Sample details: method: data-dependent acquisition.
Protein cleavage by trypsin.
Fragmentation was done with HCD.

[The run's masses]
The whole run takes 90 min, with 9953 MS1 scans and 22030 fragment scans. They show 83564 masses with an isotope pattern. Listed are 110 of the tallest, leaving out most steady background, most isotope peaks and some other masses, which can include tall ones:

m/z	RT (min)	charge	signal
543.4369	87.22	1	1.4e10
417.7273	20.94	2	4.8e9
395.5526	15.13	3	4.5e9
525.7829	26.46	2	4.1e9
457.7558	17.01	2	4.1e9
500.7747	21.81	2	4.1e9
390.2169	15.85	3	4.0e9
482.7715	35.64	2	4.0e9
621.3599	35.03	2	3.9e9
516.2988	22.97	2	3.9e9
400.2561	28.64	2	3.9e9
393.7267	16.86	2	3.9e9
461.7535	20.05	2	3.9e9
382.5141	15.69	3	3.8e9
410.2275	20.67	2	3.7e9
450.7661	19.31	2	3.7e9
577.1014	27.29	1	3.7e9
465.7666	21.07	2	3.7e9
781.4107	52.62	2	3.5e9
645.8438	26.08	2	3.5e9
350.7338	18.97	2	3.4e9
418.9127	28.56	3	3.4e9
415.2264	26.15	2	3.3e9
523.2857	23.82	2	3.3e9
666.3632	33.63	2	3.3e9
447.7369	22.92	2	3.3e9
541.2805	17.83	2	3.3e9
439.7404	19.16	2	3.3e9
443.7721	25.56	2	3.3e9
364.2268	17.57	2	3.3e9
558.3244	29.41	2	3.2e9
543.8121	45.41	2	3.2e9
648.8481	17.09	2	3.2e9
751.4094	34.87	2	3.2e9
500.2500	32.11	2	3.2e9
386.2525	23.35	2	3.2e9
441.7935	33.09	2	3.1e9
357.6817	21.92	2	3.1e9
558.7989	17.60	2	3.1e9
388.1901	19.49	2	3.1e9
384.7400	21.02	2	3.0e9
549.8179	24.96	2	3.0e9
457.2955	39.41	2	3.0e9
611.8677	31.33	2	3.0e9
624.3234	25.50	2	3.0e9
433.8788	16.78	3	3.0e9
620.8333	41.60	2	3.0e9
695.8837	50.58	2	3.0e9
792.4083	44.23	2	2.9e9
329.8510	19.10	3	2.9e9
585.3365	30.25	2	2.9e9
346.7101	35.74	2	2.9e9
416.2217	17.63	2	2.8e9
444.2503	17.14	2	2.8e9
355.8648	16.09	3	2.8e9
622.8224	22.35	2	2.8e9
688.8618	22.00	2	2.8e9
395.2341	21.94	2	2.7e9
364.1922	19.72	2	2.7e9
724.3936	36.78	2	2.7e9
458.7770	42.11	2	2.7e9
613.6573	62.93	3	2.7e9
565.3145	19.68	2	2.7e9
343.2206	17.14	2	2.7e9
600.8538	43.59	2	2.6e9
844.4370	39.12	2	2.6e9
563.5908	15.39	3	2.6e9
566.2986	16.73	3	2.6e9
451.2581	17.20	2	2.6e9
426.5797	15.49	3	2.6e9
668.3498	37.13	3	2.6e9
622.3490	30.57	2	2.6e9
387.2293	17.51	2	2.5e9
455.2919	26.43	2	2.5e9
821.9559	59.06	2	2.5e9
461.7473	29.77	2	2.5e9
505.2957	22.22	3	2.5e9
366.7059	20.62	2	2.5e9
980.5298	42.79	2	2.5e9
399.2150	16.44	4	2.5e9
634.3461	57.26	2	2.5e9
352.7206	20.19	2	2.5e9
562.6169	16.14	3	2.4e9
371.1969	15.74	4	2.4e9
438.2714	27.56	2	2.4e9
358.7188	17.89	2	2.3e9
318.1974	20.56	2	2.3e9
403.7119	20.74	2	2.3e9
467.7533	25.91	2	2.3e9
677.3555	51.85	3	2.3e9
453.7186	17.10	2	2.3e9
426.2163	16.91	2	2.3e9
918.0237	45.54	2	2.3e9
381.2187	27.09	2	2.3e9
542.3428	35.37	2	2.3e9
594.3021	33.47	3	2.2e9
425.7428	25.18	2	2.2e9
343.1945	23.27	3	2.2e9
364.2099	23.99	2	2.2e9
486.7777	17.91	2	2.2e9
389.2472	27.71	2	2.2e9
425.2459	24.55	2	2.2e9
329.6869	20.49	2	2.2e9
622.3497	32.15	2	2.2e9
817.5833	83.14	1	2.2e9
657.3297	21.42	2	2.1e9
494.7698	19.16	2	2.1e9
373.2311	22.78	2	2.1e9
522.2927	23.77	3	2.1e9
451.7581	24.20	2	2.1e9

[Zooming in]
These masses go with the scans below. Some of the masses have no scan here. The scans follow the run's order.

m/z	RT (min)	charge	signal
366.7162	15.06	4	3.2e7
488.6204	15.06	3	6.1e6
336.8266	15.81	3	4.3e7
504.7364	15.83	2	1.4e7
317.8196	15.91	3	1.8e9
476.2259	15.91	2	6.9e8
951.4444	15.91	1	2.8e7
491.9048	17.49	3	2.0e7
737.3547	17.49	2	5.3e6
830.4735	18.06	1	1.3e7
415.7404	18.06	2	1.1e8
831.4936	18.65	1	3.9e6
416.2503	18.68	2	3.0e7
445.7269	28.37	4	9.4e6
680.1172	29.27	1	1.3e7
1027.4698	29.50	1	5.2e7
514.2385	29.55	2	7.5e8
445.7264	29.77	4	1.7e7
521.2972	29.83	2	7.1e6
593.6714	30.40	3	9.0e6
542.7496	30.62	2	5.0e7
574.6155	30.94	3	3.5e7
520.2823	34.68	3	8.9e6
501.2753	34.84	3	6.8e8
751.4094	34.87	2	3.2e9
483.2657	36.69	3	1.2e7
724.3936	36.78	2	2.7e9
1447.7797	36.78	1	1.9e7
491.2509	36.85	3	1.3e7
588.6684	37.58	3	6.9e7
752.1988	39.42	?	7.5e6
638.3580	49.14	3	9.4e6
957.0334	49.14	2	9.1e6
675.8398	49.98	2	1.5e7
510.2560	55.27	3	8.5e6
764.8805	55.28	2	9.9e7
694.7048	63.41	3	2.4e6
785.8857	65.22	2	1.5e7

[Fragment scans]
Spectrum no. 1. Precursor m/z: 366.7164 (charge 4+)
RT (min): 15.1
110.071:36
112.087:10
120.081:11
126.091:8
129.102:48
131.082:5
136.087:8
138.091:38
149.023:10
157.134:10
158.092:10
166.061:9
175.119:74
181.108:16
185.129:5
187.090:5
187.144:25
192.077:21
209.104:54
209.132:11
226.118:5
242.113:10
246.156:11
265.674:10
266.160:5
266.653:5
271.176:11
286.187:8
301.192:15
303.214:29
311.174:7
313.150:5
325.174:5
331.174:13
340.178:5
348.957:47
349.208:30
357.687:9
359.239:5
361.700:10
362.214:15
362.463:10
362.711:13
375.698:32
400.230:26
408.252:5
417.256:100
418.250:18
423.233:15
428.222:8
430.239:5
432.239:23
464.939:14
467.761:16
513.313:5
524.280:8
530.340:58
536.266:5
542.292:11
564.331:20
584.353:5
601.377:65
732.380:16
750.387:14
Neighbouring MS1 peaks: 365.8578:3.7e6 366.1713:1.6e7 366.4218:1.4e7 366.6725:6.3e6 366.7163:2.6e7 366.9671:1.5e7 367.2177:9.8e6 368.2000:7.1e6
Call: AHKPGSATIALNKR
Confidence in the match: 99%
Fragment ions: 175.119 y1 +R | 303.214 y2 +K | 417.256 y3 +N | 209.132 y3++ | 530.340 y4 +L | 265.674 y4++ | 601.377 y5 +A | 301.192 y5++ | 564.331 y11++ | 464.939 y13+++ +HK | 348.957 y13++++ | 209.104 b2 +AH | 325.174 b7++ | 750.387 b8 +T | 375.698 b8++ | 432.239 b9++ +I | 467.761 b10++ +A | 158.092 y1-NH3 | 286.187 y2-NH3 | 400.230 y3-NH3 | 513.313 y4-NH3 | 584.353 y5-NH3 | 732.380 b8-H2O | 423.233 b9-H2O++ | 181.108 a2 | 362.214 parent-H2O++++ | 362.463 parent-NH3++++ | 157.134 internal-IA-CO | 185.129 internal-IA | 242.113 internal-PGS | 266.160 internal-HK | 313.150 internal-PGSA | 110.071 Imm-H | 112.087 Imm-R-NH3 | 349.208 y13++++ iso1 | 362.711 parent-NH3++++ iso1

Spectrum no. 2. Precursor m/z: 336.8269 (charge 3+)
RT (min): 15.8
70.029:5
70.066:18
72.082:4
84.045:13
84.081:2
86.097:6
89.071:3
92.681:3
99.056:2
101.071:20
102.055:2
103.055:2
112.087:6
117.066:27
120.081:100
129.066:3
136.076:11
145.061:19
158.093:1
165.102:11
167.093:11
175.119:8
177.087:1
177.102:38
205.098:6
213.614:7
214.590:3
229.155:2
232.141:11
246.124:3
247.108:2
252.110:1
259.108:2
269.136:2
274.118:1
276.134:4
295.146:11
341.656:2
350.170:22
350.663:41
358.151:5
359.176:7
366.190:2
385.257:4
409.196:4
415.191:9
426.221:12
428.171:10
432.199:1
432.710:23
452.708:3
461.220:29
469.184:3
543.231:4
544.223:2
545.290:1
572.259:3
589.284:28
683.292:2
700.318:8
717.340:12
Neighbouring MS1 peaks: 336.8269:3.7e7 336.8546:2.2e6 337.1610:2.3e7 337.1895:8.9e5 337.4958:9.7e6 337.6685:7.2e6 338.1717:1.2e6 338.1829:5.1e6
Call: SGFQYH[+57.0215]GR
Confidence in the match: 90%
Fragment ions: 175.119 y1 +R | 232.141 y2 +G | 426.221 y3 +H[+57.0215] | 213.614 y3++ | 589.284 y4 +Y | 295.146 y4++ | 717.340 y5 +Q | 359.176 y5++ | 432.710 y6++ +F | 461.220 y7++ +G | 145.061 b2 +SG | 158.093 y1-NH3 | 409.196 y3-NH3 | 572.259 y4-NH3 | 700.318 y5-NH3 | 350.663 y5-NH3++ | 452.708 y7-NH3++ | 274.118 b3-H2O | 117.066 a2 | 177.102 internal-GF-CO | 205.098 internal-GF | 252.110 internal-H[+57.0215]G | 276.134 internal-FQ | 358.151 internal-YH[+57.0215] | 543.231 internal-QYH[+57.0215]G | 84.045 Imm-Q-NH3 | 101.071 Imm-Q | 112.087 Imm-R-NH3 | 120.081 Imm-F | 136.076 Imm-Y

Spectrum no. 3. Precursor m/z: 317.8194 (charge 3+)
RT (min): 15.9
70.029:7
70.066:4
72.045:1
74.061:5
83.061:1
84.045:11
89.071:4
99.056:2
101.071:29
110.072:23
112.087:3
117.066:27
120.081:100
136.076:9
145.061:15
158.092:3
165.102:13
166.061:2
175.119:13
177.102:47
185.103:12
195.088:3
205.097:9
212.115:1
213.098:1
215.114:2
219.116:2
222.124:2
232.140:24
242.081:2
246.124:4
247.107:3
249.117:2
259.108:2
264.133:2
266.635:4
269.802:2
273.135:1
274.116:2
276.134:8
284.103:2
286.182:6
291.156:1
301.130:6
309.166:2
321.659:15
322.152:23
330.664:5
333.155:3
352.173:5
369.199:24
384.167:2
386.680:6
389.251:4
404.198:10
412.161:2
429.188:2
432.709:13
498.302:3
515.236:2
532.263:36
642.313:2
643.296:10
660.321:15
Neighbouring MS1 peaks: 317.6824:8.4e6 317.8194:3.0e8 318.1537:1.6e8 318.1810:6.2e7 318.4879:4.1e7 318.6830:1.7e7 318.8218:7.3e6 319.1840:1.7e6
Against scan 2, the neutral mass is about 57.02 Da lighter. Recurring here: scan 2's b2, y1 and y2. Shifted by that mass, divided by the ion's charge: that scan's y3 to 369.199, y3++ to 185.103, y4 to 532.263, y4++ to 266.635, y5 to 660.321.
Call: SGFQYHGR
Confidence in the match: 99%
Fragment ions: 175.119 y1 +R | 232.140 y2 +G | 369.199 y3 +H | 185.103 y3++ | 532.263 y4 +Y | 266.635 y4++ | 660.321 y5 +Q | 330.664 y5++ | 404.198 y6++ +F | 269.802 y6+++ | 432.709 y7++ +G | 145.061 b2 +SG | 158.092 y1-NH3 | 215.114 y2-NH3 | 352.173 y3-NH3 | 515.236 y4-NH3 | 643.296 y5-NH3 | 322.152 y5-NH3++ | 274.116 b3-H2O | 117.066 a2 | 264.133 a3 | 177.102 internal-GF-CO | 195.088 internal-HG | 205.097 internal-GF | 273.135 internal-YH-CO | 276.134 internal-FQ | 301.130 internal-YH | 333.155 internal-GFQ | 429.188 internal-QYH | 84.045 Imm-Q-NH3 | 101.071 Imm-Q | 110.072 Imm-H | 112.087 Imm-R-NH3 | 120.081 Imm-F | 136.076 Imm-Y

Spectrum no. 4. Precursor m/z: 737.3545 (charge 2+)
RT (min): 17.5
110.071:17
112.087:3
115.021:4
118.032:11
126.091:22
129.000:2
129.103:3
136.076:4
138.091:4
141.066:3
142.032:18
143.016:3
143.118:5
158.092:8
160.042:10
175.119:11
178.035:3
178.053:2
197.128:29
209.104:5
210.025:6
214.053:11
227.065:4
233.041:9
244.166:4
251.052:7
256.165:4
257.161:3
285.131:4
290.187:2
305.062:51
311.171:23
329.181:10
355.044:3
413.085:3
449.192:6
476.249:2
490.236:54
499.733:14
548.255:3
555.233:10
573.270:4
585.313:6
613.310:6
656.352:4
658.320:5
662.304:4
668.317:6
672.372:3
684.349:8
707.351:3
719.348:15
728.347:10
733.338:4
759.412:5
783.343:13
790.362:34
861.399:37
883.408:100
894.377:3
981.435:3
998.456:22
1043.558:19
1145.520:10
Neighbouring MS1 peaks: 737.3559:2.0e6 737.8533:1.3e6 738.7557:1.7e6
Call: GTK[+42.0106]FHAGANVGC[+57.0215]GR
Confidence in the match: 90%
Fragment ions: 175.119 y1 +R | 449.192 y4 +GC[+57.0215]G | 548.255 y5 +V | 662.304 y6 +N | 733.338 y7 +A | 790.362 y8 +G | 861.399 y9 +A | 998.456 y10 +H | 499.733 y10++ | 1145.520 y11 +F | 573.270 y11++ | 658.320 y12++ +K[+42.0106] | 329.181 b3 +GTK[+42.0106] | 476.249 b4 +F | 613.310 b5 +H | 684.349 b6 +A | 158.092 y1-NH3 | 981.435 y10-NH3 | 141.066 b2-H2O | 311.171 b3-H2O | 585.313 a5 | 656.352 a6 | 728.347 parent-H2O++ | 110.071 Imm-H | 112.087 Imm-R-NH3 | 126.091 Imm-K(ac)-NH3 | 143.118 Imm-K(ac)

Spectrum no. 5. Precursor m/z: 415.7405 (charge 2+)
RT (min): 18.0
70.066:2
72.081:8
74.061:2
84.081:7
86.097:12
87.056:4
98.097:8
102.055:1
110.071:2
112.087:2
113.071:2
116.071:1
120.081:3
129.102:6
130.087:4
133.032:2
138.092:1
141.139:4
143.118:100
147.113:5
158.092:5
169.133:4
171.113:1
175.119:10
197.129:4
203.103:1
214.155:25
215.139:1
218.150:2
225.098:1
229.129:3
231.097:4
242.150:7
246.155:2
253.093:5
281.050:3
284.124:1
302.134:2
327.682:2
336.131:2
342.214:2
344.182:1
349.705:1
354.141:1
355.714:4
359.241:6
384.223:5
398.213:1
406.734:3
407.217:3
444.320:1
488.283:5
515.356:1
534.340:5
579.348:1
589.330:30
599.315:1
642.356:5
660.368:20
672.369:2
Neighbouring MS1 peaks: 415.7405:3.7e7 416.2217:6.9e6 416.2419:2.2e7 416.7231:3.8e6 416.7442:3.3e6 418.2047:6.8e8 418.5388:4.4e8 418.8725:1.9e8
Call: [+57.0215]-LATELAR
Confidence in the match: 85%
Fragment ions: 175.119 y1 +R | 246.155 y2 +A | 359.241 y3 +L | 488.283 y4 +E | 589.330 y5 +T | 660.368 y6 +A | 171.113 b1 +[+57.0215]-L | 242.150 b2 +A | 158.092 y1-NH3 | 229.129 y2-NH3 | 342.214 y3-NH3 | 642.356 y6-H2O | 143.118 a1 | 214.155 a2 | 406.734 parent-H2O++ | 203.103 internal-TE-CO | 231.097 internal-TE | 284.124 internal-ATE-H2O | 302.134 internal-ATE | 344.182 internal-TEL | 74.061 Imm-T | 86.097 Imm-L/I | 102.055 Imm-E | 112.087 Imm-R-NH3

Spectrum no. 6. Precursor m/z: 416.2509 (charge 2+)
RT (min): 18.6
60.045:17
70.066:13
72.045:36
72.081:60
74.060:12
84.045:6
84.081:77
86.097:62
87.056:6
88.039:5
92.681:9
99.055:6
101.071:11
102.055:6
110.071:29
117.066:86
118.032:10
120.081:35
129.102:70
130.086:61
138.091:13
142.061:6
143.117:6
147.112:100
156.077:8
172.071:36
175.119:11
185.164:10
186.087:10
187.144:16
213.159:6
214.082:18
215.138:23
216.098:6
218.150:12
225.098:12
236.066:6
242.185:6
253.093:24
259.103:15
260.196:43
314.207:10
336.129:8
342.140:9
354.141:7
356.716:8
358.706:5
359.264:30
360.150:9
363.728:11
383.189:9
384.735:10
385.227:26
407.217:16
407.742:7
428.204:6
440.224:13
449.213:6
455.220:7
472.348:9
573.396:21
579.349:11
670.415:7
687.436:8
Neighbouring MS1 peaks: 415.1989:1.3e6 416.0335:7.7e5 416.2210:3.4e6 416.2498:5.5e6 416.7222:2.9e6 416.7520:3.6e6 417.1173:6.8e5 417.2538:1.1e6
Call: [+57.0215]-SNTIVLK
Confidence in the match: 85%
Fragment ions: 147.112 y1 +K | 260.196 y2 +L | 359.264 y3 +V | 472.348 y4 +I | 573.396 y5 +T | 687.436 y6 +N | 259.103 b2 +[+57.0215]-SN | 360.150 b3 +T | 129.102 y1-H2O | 130.086 y1-NH3 | 242.185 y2-H2O | 670.415 y6-NH3 | 342.140 b3-H2O | 455.220 b4-H2O | 117.066 a1 | 185.164 internal-IV-CO | 187.144 internal-TI-CO | 213.159 internal-IV | 215.138 internal-TI | 216.098 internal-NT | 314.207 internal-TIV | 60.045 Imm-S | 72.081 Imm-V | 74.060 Imm-T | 84.081 Imm-K-NH3 | 86.097 Imm-L/I | 87.056 Imm-N

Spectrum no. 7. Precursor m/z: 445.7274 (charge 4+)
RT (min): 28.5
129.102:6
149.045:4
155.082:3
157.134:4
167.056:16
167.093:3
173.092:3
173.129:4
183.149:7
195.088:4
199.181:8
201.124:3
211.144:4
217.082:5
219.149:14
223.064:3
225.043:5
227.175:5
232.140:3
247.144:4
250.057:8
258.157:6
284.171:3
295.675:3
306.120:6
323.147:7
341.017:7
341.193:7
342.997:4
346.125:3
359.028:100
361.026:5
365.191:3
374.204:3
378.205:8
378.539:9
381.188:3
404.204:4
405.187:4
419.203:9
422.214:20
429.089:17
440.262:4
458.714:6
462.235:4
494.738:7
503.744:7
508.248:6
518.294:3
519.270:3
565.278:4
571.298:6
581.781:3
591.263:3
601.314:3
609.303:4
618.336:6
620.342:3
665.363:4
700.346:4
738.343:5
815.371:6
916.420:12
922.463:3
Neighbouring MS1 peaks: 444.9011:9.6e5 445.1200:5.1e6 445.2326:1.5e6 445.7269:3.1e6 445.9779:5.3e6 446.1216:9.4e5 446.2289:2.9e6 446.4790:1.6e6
Call: QH[+57.0215]VPVFVTDEMVGHK
Confidence in the match: 40%
Competing matches: [+57.0215]-QHVPVFVTDEMVGHK (35%)
Fragment ions, assuming the first: 284.171 y2 +HK | 341.193 y3 +G | 440.262 y4 +V | 571.298 y5 +M | 700.346 y6 +E | 815.371 y7 +D | 916.420 y8 +T | 458.714 y8++ | 508.248 y9++ +V | 581.781 y10++ +F | 365.191 y13++++ +VPV | 323.147 b2 +QH[+57.0215] | 422.214 b3 +V | 519.270 b4 +P | 618.336 b5 +V | 129.102 y1-H2O | 306.120 b2-NH3 | 404.204 b3-H2O | 405.187 b3-NH3 | 601.314 b5-NH3 | 374.204 b6-H2O++ | 346.125 internal-TDE

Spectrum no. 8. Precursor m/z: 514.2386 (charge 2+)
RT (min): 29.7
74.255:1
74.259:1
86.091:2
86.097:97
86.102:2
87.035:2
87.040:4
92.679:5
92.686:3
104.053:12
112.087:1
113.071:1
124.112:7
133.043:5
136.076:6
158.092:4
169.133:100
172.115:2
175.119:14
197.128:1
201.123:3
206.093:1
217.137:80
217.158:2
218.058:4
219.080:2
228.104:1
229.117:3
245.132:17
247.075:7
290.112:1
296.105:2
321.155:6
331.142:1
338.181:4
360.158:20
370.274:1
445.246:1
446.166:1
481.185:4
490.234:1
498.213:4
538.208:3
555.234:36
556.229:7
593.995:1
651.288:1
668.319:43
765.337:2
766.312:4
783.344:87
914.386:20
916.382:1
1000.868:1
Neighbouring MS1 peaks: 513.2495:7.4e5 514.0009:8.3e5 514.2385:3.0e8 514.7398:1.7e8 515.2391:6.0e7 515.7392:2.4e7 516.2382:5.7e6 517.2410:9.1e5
Call: LMDLGC[+57.0215]YR
Confidence in the match: 99%
Fragment ions: 175.119 y1 +R | 338.181 y2 +Y | 498.213 y3 +C[+57.0215] | 555.234 y4 +G | 668.319 y5 +L | 783.344 y6 +D | 914.386 y7 +M | 245.132 b2 +LM | 360.158 b3 +D | 158.092 y1-NH3 | 321.155 y2-NH3 | 481.185 y3-NH3 | 538.208 y4-NH3 | 651.288 y5-NH3 | 765.337 y6-H2O | 766.312 y6-NH3 | 217.137 a2 | 201.123 internal-DL-CO | 218.058 internal-GC[+57.0215] | 219.080 internal-MD-CO | 229.117 internal-DL | 247.075 internal-MD | 331.142 internal-LGC[+57.0215] | 86.097 Imm-L/I | 104.053 Imm-M | 112.087 Imm-R-NH3 | 133.043 Imm-C(cam) | 136.076 Imm-Y

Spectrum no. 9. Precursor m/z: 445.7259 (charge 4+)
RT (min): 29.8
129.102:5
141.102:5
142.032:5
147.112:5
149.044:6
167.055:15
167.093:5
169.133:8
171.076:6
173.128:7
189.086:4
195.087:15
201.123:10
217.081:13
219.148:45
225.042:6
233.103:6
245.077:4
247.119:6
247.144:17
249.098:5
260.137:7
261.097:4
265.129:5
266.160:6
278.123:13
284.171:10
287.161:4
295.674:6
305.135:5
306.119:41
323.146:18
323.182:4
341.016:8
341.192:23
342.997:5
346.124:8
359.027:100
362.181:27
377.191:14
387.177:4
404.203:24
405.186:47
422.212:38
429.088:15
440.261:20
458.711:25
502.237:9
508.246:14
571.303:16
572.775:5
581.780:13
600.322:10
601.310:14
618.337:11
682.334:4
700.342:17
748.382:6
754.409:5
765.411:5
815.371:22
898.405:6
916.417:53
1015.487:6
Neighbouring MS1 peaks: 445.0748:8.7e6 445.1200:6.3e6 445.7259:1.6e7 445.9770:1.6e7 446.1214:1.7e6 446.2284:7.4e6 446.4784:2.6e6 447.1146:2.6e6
Call: QH[+57.0215]VPVFVTDEMVGHK
Confidence in the match: 70%
Fragment ions: 147.112 y1 +K | 284.171 y2 +H | 341.192 y3 +G | 440.261 y4 +V | 571.303 y5 +M | 700.342 y6 +E | 815.371 y7 +D | 916.417 y8 +T | 458.711 y8++ | 1015.487 y9 +V | 508.246 y9++ | 581.780 y10++ +F | 323.146 b2 +QH[+57.0215] | 422.212 b3 +V | 260.137 b4++ +P | 618.337 b5 +V | 129.102 y1-H2O | 266.160 y2-H2O | 323.182 y3-H2O | 682.334 y6-H2O | 898.405 y8-H2O | 572.775 y10-H2O++ | 305.135 b2-H2O | 306.119 b2-NH3 | 404.203 b3-H2O | 405.186 b3-NH3 | 502.237 b4-NH3 | 600.322 b5-H2O | 601.310 b5-NH3 | 748.382 b6-NH3 | 167.093 internal-GH-CO | 173.128 internal-VT-CO | 189.086 internal-TD-CO | 195.087 internal-GH | 201.123 internal-VT | 217.081 internal-TD | 219.148 internal-VF-CO | 245.077 internal-DE | 247.144 internal-VF | 346.124 internal-TDE

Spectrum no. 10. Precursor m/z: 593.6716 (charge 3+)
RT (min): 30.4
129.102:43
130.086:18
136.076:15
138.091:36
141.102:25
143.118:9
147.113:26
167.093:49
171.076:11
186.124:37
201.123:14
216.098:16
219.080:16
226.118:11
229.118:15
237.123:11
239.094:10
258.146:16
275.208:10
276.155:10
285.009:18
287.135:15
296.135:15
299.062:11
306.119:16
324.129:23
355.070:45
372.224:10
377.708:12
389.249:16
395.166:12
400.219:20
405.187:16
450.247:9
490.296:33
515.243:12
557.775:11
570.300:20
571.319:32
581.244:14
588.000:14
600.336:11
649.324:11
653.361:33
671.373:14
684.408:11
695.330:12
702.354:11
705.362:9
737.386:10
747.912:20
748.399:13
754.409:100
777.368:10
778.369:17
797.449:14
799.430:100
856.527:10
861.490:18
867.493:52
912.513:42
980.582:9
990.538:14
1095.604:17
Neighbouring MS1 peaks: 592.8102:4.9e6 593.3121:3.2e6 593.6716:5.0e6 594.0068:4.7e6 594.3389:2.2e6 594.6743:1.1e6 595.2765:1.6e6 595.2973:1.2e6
Call: K[+57.0215]VSQALDILTYTNKK
Confidence in the match: 60%
Competing matches: [+57.0215]-KVSQALDILTYTNKK (30%)
Fragment ions, assuming the first: 147.113 y1 +K | 275.208 y2 +K | 389.249 y3 +N | 490.296 y4 +T | 653.361 y5 +Y | 754.409 y6 +T | 377.708 y6++ | 867.493 y7 +L | 980.582 y8 +I | 1095.604 y9 +D | 747.912 y13++ | 797.449 y14++ +V | 372.224 b3 +K[+57.0215]VS | 571.319 b5 +QA | 684.408 b6 +L | 799.430 b7 +D | 400.219 b7++ | 912.513 b8 +I | 129.102 y1-H2O | 130.086 y1-NH3 | 737.386 y6-NH3 | 588.000 parent-NH3+++ | 201.123 internal-LD-CO | 216.098 internal-SQ | 229.118 internal-LD | 287.135 internal-SQA | 136.076 Imm-Y

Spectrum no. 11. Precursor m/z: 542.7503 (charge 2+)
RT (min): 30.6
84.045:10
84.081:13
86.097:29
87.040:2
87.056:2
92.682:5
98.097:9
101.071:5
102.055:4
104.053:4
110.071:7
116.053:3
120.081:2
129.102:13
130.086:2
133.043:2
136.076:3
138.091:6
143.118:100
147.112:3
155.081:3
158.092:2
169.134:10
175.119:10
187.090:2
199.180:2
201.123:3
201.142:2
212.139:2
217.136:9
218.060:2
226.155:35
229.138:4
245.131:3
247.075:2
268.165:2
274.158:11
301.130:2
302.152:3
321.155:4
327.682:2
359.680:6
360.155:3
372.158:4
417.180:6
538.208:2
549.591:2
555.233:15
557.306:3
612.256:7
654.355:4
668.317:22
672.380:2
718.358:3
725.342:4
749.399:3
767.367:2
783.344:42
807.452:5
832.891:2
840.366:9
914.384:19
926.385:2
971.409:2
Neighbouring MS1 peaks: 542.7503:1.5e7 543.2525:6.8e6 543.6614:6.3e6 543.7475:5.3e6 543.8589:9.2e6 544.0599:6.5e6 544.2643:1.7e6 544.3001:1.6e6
Compared with scan 8, this peptide measures about 57.02 Da heavier. Shared peaks include scan 8's y1, y4, y5, y6 and y7. Shifted by that mass: scan 8's b2 to 302.152, b3 to 417.180.
Call: [+57.0215]-LMDLGC[+57.0215]YR
Confidence in the match: 70%
Fragment ions: 175.119 y1 +R | 555.233 y4 +GC[+57.0215]Y | 668.317 y5 +L | 783.344 y6 +D | 914.384 y7 +M | 302.152 b2 +[+57.0215]-LM | 417.180 b3 +D | 158.092 y1-NH3 | 321.155 y2-NH3 | 538.208 y4-NH3 | 143.118 a1 | 274.158 a2 | 218.060 internal-GC[+57.0215] | 247.075 internal-MD | 360.155 internal-MDL | 86.097 Imm-L/I | 104.053 Imm-M | 133.043 Imm-C(cam) | 136.076 Imm-Y

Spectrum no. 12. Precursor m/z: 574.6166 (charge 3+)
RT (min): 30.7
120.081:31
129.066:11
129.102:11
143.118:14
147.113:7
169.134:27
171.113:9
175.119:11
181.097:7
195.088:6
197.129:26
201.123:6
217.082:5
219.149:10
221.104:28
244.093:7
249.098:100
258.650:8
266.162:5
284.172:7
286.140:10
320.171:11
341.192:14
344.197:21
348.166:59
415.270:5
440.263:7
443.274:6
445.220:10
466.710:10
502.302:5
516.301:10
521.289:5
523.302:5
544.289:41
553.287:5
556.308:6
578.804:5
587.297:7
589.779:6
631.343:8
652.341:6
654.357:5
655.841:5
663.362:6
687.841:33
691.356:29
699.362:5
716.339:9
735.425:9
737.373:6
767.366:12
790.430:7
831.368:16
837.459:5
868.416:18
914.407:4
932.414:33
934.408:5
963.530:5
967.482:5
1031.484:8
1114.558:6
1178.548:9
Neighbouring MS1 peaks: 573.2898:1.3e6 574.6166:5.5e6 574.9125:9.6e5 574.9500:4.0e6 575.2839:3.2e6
Call: [-17.0265]-QHVPVFVTDEM[+15.9949]VGHK
Confidence in the match: 99%
Fragment ions: 147.113 y1 +K | 284.172 y2 +H | 341.192 y3 +G | 440.263 y4 +V | 587.297 y5 +M[+15.9949] | 716.339 y6 +E | 831.368 y7 +D | 932.414 y8 +T | 466.710 y8++ | 1031.484 y9 +V | 1178.548 y10 +F | 589.779 y10++ | 687.841 y12++ +PV | 737.373 y13++ +V | 249.098 b2 +[-17.0265]-QH | 348.166 b3 +V | 445.220 b4 +P | 544.289 b5 +V | 691.356 b6 +F | 790.430 b7 +V | 129.102 y1-H2O | 266.162 y2-H2O | 523.302 y5-CH4SO | 652.341 y6-CH4SO | 767.366 y7-CH4SO | 868.416 y8-CH4SO | 914.407 y8-H2O | 967.482 y9-CH4SO | 1114.558 y10-CH4SO | 655.841 y12-CH4SO++ | 221.104 a2 | 320.171 a3 | 663.362 a6 | 169.134 internal-VP-CO | 195.088 internal-GH | 197.129 internal-VP | 201.123 internal-VT | 217.082 internal-TD | 344.197 internal-PVF | 120.081 Imm-F

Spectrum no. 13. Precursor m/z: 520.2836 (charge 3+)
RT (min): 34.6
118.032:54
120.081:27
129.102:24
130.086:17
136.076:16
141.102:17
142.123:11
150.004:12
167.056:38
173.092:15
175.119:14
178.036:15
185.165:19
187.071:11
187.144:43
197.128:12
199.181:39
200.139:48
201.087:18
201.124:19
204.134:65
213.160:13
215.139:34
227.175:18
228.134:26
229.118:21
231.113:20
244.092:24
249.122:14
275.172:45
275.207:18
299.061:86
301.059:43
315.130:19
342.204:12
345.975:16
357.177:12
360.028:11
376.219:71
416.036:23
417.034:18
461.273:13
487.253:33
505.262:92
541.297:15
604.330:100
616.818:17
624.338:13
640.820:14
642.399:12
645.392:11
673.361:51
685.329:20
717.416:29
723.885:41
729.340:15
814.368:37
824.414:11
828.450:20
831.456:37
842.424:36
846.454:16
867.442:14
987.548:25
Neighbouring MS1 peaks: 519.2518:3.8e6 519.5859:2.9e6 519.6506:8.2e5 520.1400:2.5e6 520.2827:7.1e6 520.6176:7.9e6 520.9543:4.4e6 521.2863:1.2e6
Call: unassigned

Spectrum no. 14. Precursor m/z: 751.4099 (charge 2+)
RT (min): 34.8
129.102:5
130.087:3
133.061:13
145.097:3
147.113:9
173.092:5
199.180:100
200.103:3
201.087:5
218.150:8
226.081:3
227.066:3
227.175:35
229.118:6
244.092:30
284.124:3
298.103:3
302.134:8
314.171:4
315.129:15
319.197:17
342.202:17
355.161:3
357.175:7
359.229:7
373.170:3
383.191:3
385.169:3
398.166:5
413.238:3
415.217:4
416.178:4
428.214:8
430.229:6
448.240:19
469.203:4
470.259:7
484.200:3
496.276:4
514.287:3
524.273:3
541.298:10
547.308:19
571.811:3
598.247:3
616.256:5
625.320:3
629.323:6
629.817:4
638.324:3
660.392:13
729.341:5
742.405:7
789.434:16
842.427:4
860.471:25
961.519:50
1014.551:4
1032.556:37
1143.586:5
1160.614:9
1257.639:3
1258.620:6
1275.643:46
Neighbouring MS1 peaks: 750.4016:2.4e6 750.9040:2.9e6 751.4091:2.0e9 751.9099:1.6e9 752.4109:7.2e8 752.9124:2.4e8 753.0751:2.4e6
Call: LIDQATAEIVETAK
Confidence in the match: 99%
Fragment ions: 147.113 y1 +K | 218.150 y2 +A | 319.197 y3 +T | 448.240 y4 +E | 547.308 y5 +V | 660.392 y6 +I | 789.434 y7 +E | 860.471 y8 +A | 961.519 y9 +T | 1032.556 y10 +A | 1160.614 y11 +Q | 1275.643 y12 +D | 638.324 y12++ | 227.175 b2 +LI | 342.202 b3 +D | 470.259 b4 +Q | 541.298 b5 +A | 842.427 b8 +TAE | 129.102 y1-H2O | 130.087 y1-NH3 | 430.229 y4-H2O | 1014.551 y10-H2O | 1143.586 y11-NH3 | 571.811 y11-H2O++ | 1257.639 y12-H2O | 1258.620 y12-NH3 | 629.323 y12-H2O++ | 629.817 y12-NH3++ | 524.273 b5-NH3 | 625.320 b6-NH3 | 199.180 a2 | 742.405 parent-H2O++ | 145.097 internal-AT-CO | 173.092 internal-AT | 200.103 internal-QA | 201.087 internal-AE | 229.118 internal-ID | 244.092 internal-DQ | 284.124 internal-TAE-H2O | 302.134 internal-TAE | 314.171 internal-AEI | 315.129 internal-DQA | 357.175 internal-IDQ | 373.170 internal-ATAE | 413.238 internal-AEIV | 415.217 internal-TAEI | 416.178 internal-DQAT | 428.214 internal-IDQA

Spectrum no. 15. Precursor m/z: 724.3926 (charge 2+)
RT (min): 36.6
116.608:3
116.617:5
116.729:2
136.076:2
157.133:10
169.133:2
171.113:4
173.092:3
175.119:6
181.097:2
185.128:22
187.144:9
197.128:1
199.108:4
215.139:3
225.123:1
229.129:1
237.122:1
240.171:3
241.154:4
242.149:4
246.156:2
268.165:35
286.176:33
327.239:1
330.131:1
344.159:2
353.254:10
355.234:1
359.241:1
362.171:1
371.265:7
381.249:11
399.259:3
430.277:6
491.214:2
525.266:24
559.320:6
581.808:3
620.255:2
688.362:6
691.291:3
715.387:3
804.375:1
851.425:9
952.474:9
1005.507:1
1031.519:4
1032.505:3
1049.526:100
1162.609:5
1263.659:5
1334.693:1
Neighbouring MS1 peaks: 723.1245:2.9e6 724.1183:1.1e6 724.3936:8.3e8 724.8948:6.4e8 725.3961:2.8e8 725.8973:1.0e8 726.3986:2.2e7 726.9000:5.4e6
Call: LATLPTYEEAIAR
Confidence in the match: 99%
Fragment ions: 175.119 y1 +R | 246.156 y2 +A | 359.241 y3 +I | 430.277 y4 +A | 559.320 y5 +E | 688.362 y6 +E | 851.425 y7 +Y | 952.474 y8 +T | 1049.526 y9 +P | 525.266 y9++ | 1162.609 y10 +L | 581.808 y10++ | 1263.659 y11 +T | 1334.693 y12 +A | 185.128 b2 +LA | 286.176 b3 +T | 399.259 b4 +L | 229.129 y2-NH3 | 1031.519 y9-H2O | 1032.505 y9-NH3 | 268.165 b3-H2O | 381.249 b4-H2O | 157.133 a2 | 371.265 a4 | 715.387 parent-H2O++ | 171.113 internal-PT-CO | 173.092 internal-AT | 181.097 internal-PT-H2O | 187.144 internal-TL-CO | 197.128 internal-TL-H2O | 199.108 internal-PT | 215.139 internal-TL | 330.131 internal-EEA | 344.159 internal-PTY-H2O | 362.171 internal-PTY | 491.214 internal-PTYE | 620.255 internal-PTYEE | 691.291 internal-PTYEEA | 136.076 Imm-Y

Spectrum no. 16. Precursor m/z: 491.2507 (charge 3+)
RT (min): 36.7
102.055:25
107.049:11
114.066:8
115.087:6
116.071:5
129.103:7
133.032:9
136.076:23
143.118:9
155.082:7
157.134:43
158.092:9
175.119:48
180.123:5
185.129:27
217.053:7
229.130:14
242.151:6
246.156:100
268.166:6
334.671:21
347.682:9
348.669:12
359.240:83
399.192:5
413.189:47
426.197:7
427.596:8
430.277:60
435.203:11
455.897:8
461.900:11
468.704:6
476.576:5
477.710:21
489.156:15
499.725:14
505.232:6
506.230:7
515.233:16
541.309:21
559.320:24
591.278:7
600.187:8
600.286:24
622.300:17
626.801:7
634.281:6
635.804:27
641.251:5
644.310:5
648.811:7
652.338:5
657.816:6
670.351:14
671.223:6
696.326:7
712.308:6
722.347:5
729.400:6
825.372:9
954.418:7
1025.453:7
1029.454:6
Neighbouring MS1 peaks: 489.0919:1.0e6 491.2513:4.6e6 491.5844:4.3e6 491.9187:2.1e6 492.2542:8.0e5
Compared with scan 15, this peptide measures about 23.96 Da heavier. Shared peaks include that scan's b2, y1, y2, y3, y4 and y5.
Call: LATLPTYEEAIAR and an aluminium ion in place of three protons (+23.958 Da), position not fixed by the fragments
Confidence in the match: 90%
Fragment ions: 175.119 y1 +R | 246.156 y2 +A | 359.240 y3 +I | 180.123 y3++ | 430.277 y4 +A | 559.320 y5 +E | 644.310 y11++ | 185.129 b2 +LA | 158.092 y1-NH3 | 229.130 y2-NH3 | 541.309 y5-H2O | 635.804 y11-NH3++ | 268.166 b3-H2O | 157.134 a2 | 102.055 Imm-E | 136.076 Imm-Y

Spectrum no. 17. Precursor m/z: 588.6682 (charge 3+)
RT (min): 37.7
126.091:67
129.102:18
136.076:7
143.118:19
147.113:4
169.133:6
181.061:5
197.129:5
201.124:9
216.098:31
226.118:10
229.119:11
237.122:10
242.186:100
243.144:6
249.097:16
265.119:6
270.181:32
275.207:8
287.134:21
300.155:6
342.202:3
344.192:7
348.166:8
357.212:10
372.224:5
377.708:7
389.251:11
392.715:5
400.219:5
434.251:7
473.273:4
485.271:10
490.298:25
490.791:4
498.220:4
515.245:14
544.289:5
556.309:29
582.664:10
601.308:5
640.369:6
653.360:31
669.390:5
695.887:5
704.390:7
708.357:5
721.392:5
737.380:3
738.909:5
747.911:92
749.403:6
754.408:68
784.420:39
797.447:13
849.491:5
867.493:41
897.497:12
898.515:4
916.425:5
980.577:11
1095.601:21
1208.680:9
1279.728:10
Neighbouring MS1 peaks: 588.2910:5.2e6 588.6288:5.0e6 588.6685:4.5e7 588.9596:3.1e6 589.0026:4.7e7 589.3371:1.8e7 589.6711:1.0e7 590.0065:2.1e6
Call: K[+42.0106]VSQALDILTYTNKK
Confidence in the match: 45%
Competing matches: [+42.0106]-KVSQALDILTYTNKK (40%)
Fragment ions, assuming the first: 147.113 y1 +K | 275.207 y2 +K | 389.251 y3 +N | 490.298 y4 +T | 653.360 y5 +Y | 754.408 y6 +T | 377.708 y6++ | 867.493 y7 +L | 434.251 y7++ | 980.577 y8 +I | 490.791 y8++ | 1095.601 y9 +D | 1208.680 y10 +L | 1279.728 y11 +A | 640.369 y11++ | 704.390 y12++ +Q | 747.911 y13++ +S | 797.447 y14++ +V | 270.181 b2 +K[+42.0106]V | 357.212 b3 +S | 485.271 b4 +Q | 556.309 b5 +A | 669.390 b6 +L | 784.420 b7 +D | 392.715 b7++ | 897.497 b8 +I | 129.102 y1-H2O | 372.224 y3-NH3 | 473.273 y4-NH3 | 737.380 y6-NH3 | 695.887 y12-NH3++ | 738.909 y13-H2O++ | 143.118 a1 | 242.186 a2 | 582.664 parent-H2O+++ | 201.124 internal-LD-CO | 216.098 internal-SQ | 229.119 internal-LD | 237.122 internal-TY-CO | 243.144 internal-NK | 265.119 internal-TY | 287.134 internal-SQA | 300.155 internal-ALD | 342.202 internal-LDI | 344.192 internal-TNK | 400.219 internal-SQAL | 126.091 Imm-K(ac)-NH3 | 136.076 Imm-Y

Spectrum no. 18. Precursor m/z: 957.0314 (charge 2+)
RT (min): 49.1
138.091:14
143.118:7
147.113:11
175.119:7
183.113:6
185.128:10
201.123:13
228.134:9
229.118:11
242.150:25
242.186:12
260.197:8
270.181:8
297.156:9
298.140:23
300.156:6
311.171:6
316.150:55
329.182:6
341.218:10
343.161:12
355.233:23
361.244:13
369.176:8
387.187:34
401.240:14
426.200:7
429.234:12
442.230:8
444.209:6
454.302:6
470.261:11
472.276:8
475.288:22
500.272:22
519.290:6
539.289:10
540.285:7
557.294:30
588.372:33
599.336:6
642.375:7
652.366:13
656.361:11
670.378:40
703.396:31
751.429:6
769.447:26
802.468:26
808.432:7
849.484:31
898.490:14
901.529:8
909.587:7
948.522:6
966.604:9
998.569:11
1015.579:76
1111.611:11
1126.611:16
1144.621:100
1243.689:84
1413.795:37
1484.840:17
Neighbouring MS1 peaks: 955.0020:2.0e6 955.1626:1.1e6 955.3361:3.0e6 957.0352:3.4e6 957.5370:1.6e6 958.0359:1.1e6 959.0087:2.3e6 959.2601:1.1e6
Call: LSDLAK[+42.0106]VEGGVVDLNTLK
Confidence in the match: 90%
Fragment ions: 147.113 y1 +K | 260.197 y2 +L | 361.244 y3 +T | 475.288 y4 +N | 588.372 y5 +L | 703.396 y6 +D | 802.468 y7 +V | 901.529 y8 +V | 1015.579 y10 +GG | 1144.621 y11 +E | 1243.689 y12 +V | 1413.795 y13 +K[+42.0106] | 1484.840 y14 +A | 201.123 b2 +LS | 316.150 b3 +D | 429.234 b4 +L | 500.272 b5 +A | 670.378 b6 +K[+42.0106] | 769.447 b7 +V | 898.490 b8 +E | 242.186 y2-H2O | 1126.611 y11-H2O | 183.113 b2-H2O | 298.140 b3-H2O | 652.366 b6-H2O | 751.429 b7-H2O | 401.240 a4 | 472.276 a5 | 948.522 parent-NH3++ | 185.128 internal-LA | 228.134 internal-LN | 229.118 internal-DL | 242.150 internal-AK[+42.0106] | 270.181 internal-K[+42.0106]V | 300.156 internal-DLA | 311.171 internal-LNT-H2O | 329.182 internal-LNT | 341.218 internal-AK[+42.0106]V | 343.161 internal-DLN | 355.233 internal-LAK[+42.0106] | 387.187 internal-SDLA | 442.230 internal-VDLN | 444.209 internal-DLNT | 454.302 internal-LAK[+42.0106]V | 470.261 internal-DLAK[+42.0106] | 143.118 Imm-K(ac)

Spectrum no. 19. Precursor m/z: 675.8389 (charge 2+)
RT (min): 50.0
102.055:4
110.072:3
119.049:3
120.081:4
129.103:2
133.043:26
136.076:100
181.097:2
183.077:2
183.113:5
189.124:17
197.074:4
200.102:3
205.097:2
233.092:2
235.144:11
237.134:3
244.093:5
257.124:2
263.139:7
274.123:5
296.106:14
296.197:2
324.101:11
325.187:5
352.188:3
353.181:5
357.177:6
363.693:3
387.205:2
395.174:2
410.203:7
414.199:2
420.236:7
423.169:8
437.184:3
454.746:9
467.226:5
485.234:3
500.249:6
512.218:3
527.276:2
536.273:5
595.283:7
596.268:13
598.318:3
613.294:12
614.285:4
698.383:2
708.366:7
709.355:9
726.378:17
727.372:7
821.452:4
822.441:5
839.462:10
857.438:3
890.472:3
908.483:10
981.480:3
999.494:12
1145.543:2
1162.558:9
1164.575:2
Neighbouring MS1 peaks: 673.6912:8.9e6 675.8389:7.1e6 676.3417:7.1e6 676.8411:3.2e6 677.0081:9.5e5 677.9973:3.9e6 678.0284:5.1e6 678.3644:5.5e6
Call: QAGLGGEIIC[+57.0215]YVA
Confidence in the match: 85%
Competing matches: QAGLGGEILC[+57.0215]YVA (10%)
Fragment ions, assuming the first: 189.124 y2 +VA | 352.188 y3 +Y | 512.218 y4 +C[+57.0215] | 981.480 y9 | 200.102 b2 +QA | 257.124 b3 +G | 613.294 b7 | 726.378 b8 +I | 839.462 b9 +I | 999.494 b10 +C[+57.0215] | 1162.558 b11 +Y | 183.077 b2-NH3 | 353.181 b4-NH3 | 410.203 b5-NH3 | 467.226 b6-NH3 | 595.283 b7-H2O | 596.268 b7-NH3 | 708.366 b8-H2O | 709.355 b8-NH3 | 821.452 b9-H2O | 822.441 b9-NH3 | 698.383 a8 | 235.144 internal-YV-CO | 244.093 internal-GGE | 263.139 internal-YV | 274.123 internal-IC[+57.0215] | 296.106 internal-C[+57.0215]Y-CO | 324.101 internal-C[+57.0215]Y | 357.177 internal-LGGE | 387.205 internal-IIC[+57.0215] | 423.169 internal-C[+57.0215]YV | 437.184 internal-IC[+57.0215]Y | 102.055 Imm-E | 133.043 Imm-C(cam) | 136.076 Imm-Y

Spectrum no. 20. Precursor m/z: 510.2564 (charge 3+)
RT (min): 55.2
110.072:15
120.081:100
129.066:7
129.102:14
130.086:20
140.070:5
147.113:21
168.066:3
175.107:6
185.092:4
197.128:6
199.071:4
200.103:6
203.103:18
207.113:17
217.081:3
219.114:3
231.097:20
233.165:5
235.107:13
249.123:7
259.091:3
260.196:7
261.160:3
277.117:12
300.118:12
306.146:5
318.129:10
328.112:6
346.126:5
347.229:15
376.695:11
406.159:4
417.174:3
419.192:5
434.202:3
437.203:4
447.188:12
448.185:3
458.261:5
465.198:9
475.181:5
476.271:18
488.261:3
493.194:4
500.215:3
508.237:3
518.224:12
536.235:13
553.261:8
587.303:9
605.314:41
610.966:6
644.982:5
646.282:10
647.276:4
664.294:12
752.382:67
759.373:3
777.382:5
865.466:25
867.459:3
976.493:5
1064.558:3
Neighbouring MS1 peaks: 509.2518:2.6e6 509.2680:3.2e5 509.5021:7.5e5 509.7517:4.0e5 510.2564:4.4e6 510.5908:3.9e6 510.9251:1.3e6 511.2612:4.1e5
Call: TESFAQLFEESLK
Confidence in the match: 99%
Fragment ions: 147.113 y1 +K | 260.196 y2 +L | 347.229 y3 +S | 476.271 y4 +E | 605.314 y5 +E | 752.382 y6 +F | 376.695 y6++ | 865.466 y7 +L | 1064.558 y9 +AQ | 231.097 b2 +TE | 318.129 b3 +S | 465.198 b4 +F | 536.235 b5 +A | 664.294 b6 +Q | 777.382 b7 +L | 129.102 y1-H2O | 130.086 y1-NH3 | 458.261 y4-H2O | 587.303 y5-H2O | 976.493 y8-NH3 | 488.261 y8-H2O++ | 300.118 b3-H2O | 447.188 b4-H2O | 518.224 b5-H2O | 646.282 b6-H2O | 759.373 b7-H2O | 203.103 a2 | 437.203 a4 | 508.237 a5 | 199.071 internal-ES-H2O | 200.103 internal-AQ | 207.113 internal-SF-CO | 217.081 internal-ES | 219.114 internal-FA | 233.165 internal-LF-CO | 235.107 internal-SF | 249.123 internal-FE-CO | 259.091 internal-EE | 261.160 internal-LF | 277.117 internal-FE | 306.146 internal-SFA | 328.112 internal-EES-H2O | 346.126 internal-EES | 406.159 internal-FEE | 434.202 internal-SFAQ | 493.194 internal-FEES | 120.081 Imm-F

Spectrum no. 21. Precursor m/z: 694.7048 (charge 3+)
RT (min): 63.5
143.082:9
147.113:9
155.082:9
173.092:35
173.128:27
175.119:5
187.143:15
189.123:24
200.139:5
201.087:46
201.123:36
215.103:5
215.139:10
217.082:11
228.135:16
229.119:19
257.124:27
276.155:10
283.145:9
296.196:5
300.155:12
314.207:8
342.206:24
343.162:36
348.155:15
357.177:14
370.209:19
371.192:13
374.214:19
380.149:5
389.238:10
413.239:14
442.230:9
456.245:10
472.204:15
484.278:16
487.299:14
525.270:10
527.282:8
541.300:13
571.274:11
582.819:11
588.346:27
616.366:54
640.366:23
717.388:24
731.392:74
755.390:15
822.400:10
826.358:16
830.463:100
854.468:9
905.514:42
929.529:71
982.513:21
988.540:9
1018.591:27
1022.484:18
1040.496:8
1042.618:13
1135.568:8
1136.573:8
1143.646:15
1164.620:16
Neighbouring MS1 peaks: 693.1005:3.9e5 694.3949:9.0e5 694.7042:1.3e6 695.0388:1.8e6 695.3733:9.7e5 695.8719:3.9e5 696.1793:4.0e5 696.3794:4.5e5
Call: AEFYSEVLTIVVDGK[+42.0106]EIK
Confidence in the match: 75%
Competing matches: AEFYSEVLTIVVDGKEIK[+42.0106] (10%)
Fragment ions, assuming the first: 147.113 y1 +K | 389.238 y3 +EI | 616.366 y5 +GK[+42.0106] | 731.392 y6 +D | 830.463 y7 +V | 929.529 y8 +V | 1042.618 y9 +I | 201.087 b2 +AE | 348.155 b3 +F | 826.358 b7 | 1040.496 b9 +LT | 1022.484 b9-H2O | 1135.568 b10-H2O | 173.092 a2 | 296.196 internal-VLT-H2O | 314.207 internal-VLT | 343.162 internal-DGK[+42.0106] | 357.177 internal-GK[+42.0106]E | 371.192 internal-VVDG | 413.239 internal-K[+42.0106]EI | 442.230 internal-VDGK[+42.0106] | 472.204 internal-DGK[+42.0106]E | 1136.573 b10-H2O iso1

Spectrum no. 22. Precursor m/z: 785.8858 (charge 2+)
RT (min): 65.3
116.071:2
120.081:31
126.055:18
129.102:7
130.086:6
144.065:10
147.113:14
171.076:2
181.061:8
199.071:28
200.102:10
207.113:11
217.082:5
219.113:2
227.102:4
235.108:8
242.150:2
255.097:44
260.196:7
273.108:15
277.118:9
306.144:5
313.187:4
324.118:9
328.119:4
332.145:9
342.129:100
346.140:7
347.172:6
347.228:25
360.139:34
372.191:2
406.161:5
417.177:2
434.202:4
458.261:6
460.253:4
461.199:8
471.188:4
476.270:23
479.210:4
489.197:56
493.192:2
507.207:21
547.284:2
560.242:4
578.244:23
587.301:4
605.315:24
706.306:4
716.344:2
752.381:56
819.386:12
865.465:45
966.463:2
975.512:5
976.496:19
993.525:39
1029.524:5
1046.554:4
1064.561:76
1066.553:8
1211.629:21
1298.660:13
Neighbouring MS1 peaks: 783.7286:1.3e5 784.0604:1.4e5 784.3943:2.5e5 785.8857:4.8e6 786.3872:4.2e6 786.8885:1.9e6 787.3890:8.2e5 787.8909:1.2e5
Against scan 20, the neutral mass is about 42.01 Da heavier. Shared peaks include that scan's y1, y2, y3, y4, y5, y6, y7 and y9. Moved by the same mass: that scan's b2 to 273.108, b3 to 360.139, b4 to 507.207, b5 to 578.244, b6 to 706.306.
Call: [+42.0106]-TESFAQLFEESLK
Confidence in the match: 99%
Fragment ions: 147.113 y1 +K | 260.196 y2 +L | 347.228 y3 +S | 476.270 y4 +E | 605.315 y5 +E | 752.381 y6 +F | 865.465 y7 +L | 993.525 y8 +Q | 1064.561 y9 +A | 1211.629 y10 +F | 1298.660 y11 +S | 144.065 b1 +[+42.0106]-T | 273.108 b2 +E | 360.139 b3 +S | 507.207 b4 +F | 578.244 b5 +A | 706.306 b6 +Q | 819.386 b7 +L | 966.463 b8 +F | 129.102 y1-H2O | 130.086 y1-NH3 | 458.261 y4-H2O | 587.301 y5-H2O | 975.512 y8-H2O | 976.496 y8-NH3 | 1046.554 y9-H2O | 255.097 b2-H2O | 342.129 b3-H2O | 489.197 b4-H2O | 116.071 a1 | 332.145 a3 | 479.210 a4 | 199.071 internal-ES-H2O | 200.102 internal-AQ | 207.113 internal-SF-CO | 217.082 internal-ES | 219.113 internal-FA | 235.108 internal-SF | 242.150 internal-QL | 277.118 internal-FE | 306.144 internal-SFA | 313.187 internal-AQL | 347.172 internal-FAQ | 406.161 internal-FEE | 434.202 internal-SFAQ | 460.253 internal-FAQL | 493.192 internal-FEES | 120.081 Imm-F

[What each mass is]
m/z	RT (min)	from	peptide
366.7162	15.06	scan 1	AHKPGSATIALNKR
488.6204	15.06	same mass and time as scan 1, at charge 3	AHKPGSATIALNKR
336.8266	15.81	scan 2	SGFQYH[+57.0215]GR
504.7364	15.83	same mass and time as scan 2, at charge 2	SGFQYH[+57.0215]GR
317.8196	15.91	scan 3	SGFQYHGR
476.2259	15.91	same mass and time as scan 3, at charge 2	SGFQYHGR
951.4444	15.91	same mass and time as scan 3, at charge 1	SGFQYHGR
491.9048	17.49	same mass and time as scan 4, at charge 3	GTK[+42.0106]FHAGANVGC[+57.0215]GR
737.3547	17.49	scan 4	GTK[+42.0106]FHAGANVGC[+57.0215]GR
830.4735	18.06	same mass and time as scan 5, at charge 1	[+57.0215]-LATELAR
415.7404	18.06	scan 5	[+57.0215]-LATELAR
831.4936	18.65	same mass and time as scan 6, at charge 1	[+57.0215]-SNTIVLK
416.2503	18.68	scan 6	[+57.0215]-SNTIVLK
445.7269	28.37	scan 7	QH[+57.0215]VPVFVTDEMVGHK (only a guess)
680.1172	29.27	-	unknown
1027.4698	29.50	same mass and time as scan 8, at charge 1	LMDLGC[+57.0215]YR
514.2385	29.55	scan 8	LMDLGC[+57.0215]YR
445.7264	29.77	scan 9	QH[+57.0215]VPVFVTDEMVGHK (uncertain)
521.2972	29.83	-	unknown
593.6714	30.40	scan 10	K[+57.0215]VSQALDILTYTNKK (site uncertain)
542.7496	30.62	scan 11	[+57.0215]-LMDLGC[+57.0215]YR (uncertain)
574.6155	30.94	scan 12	[-17.0265]-QHVPVFVTDEM[+15.9949]VGHK
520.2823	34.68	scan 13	unknown
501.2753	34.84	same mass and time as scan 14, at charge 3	LIDQATAEIVETAK
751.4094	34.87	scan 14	LIDQATAEIVETAK
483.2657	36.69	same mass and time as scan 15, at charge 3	LATLPTYEEAIAR
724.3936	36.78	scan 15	LATLPTYEEAIAR
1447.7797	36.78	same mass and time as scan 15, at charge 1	LATLPTYEEAIAR
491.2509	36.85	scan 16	LATLPTYEEAIAR plus an aluminium ion in place of three protons (+23.958 Da), site not determined
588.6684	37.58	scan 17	K[+42.0106]VSQALDILTYTNKK (site uncertain)
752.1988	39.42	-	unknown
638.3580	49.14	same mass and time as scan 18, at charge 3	LSDLAK[+42.0106]VEGGVVDLNTLK
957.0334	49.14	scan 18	LSDLAK[+42.0106]VEGGVVDLNTLK
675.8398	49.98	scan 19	QAGLGGEIIC[+57.0215]YVA
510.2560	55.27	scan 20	TESFAQLFEESLK
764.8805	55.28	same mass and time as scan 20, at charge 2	TESFAQLFEESLK
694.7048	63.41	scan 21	AEFYSEVLTIVVDGK[+42.0106]EIK (site uncertain)
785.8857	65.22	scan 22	[+42.0106]-TESFAQLFEESLK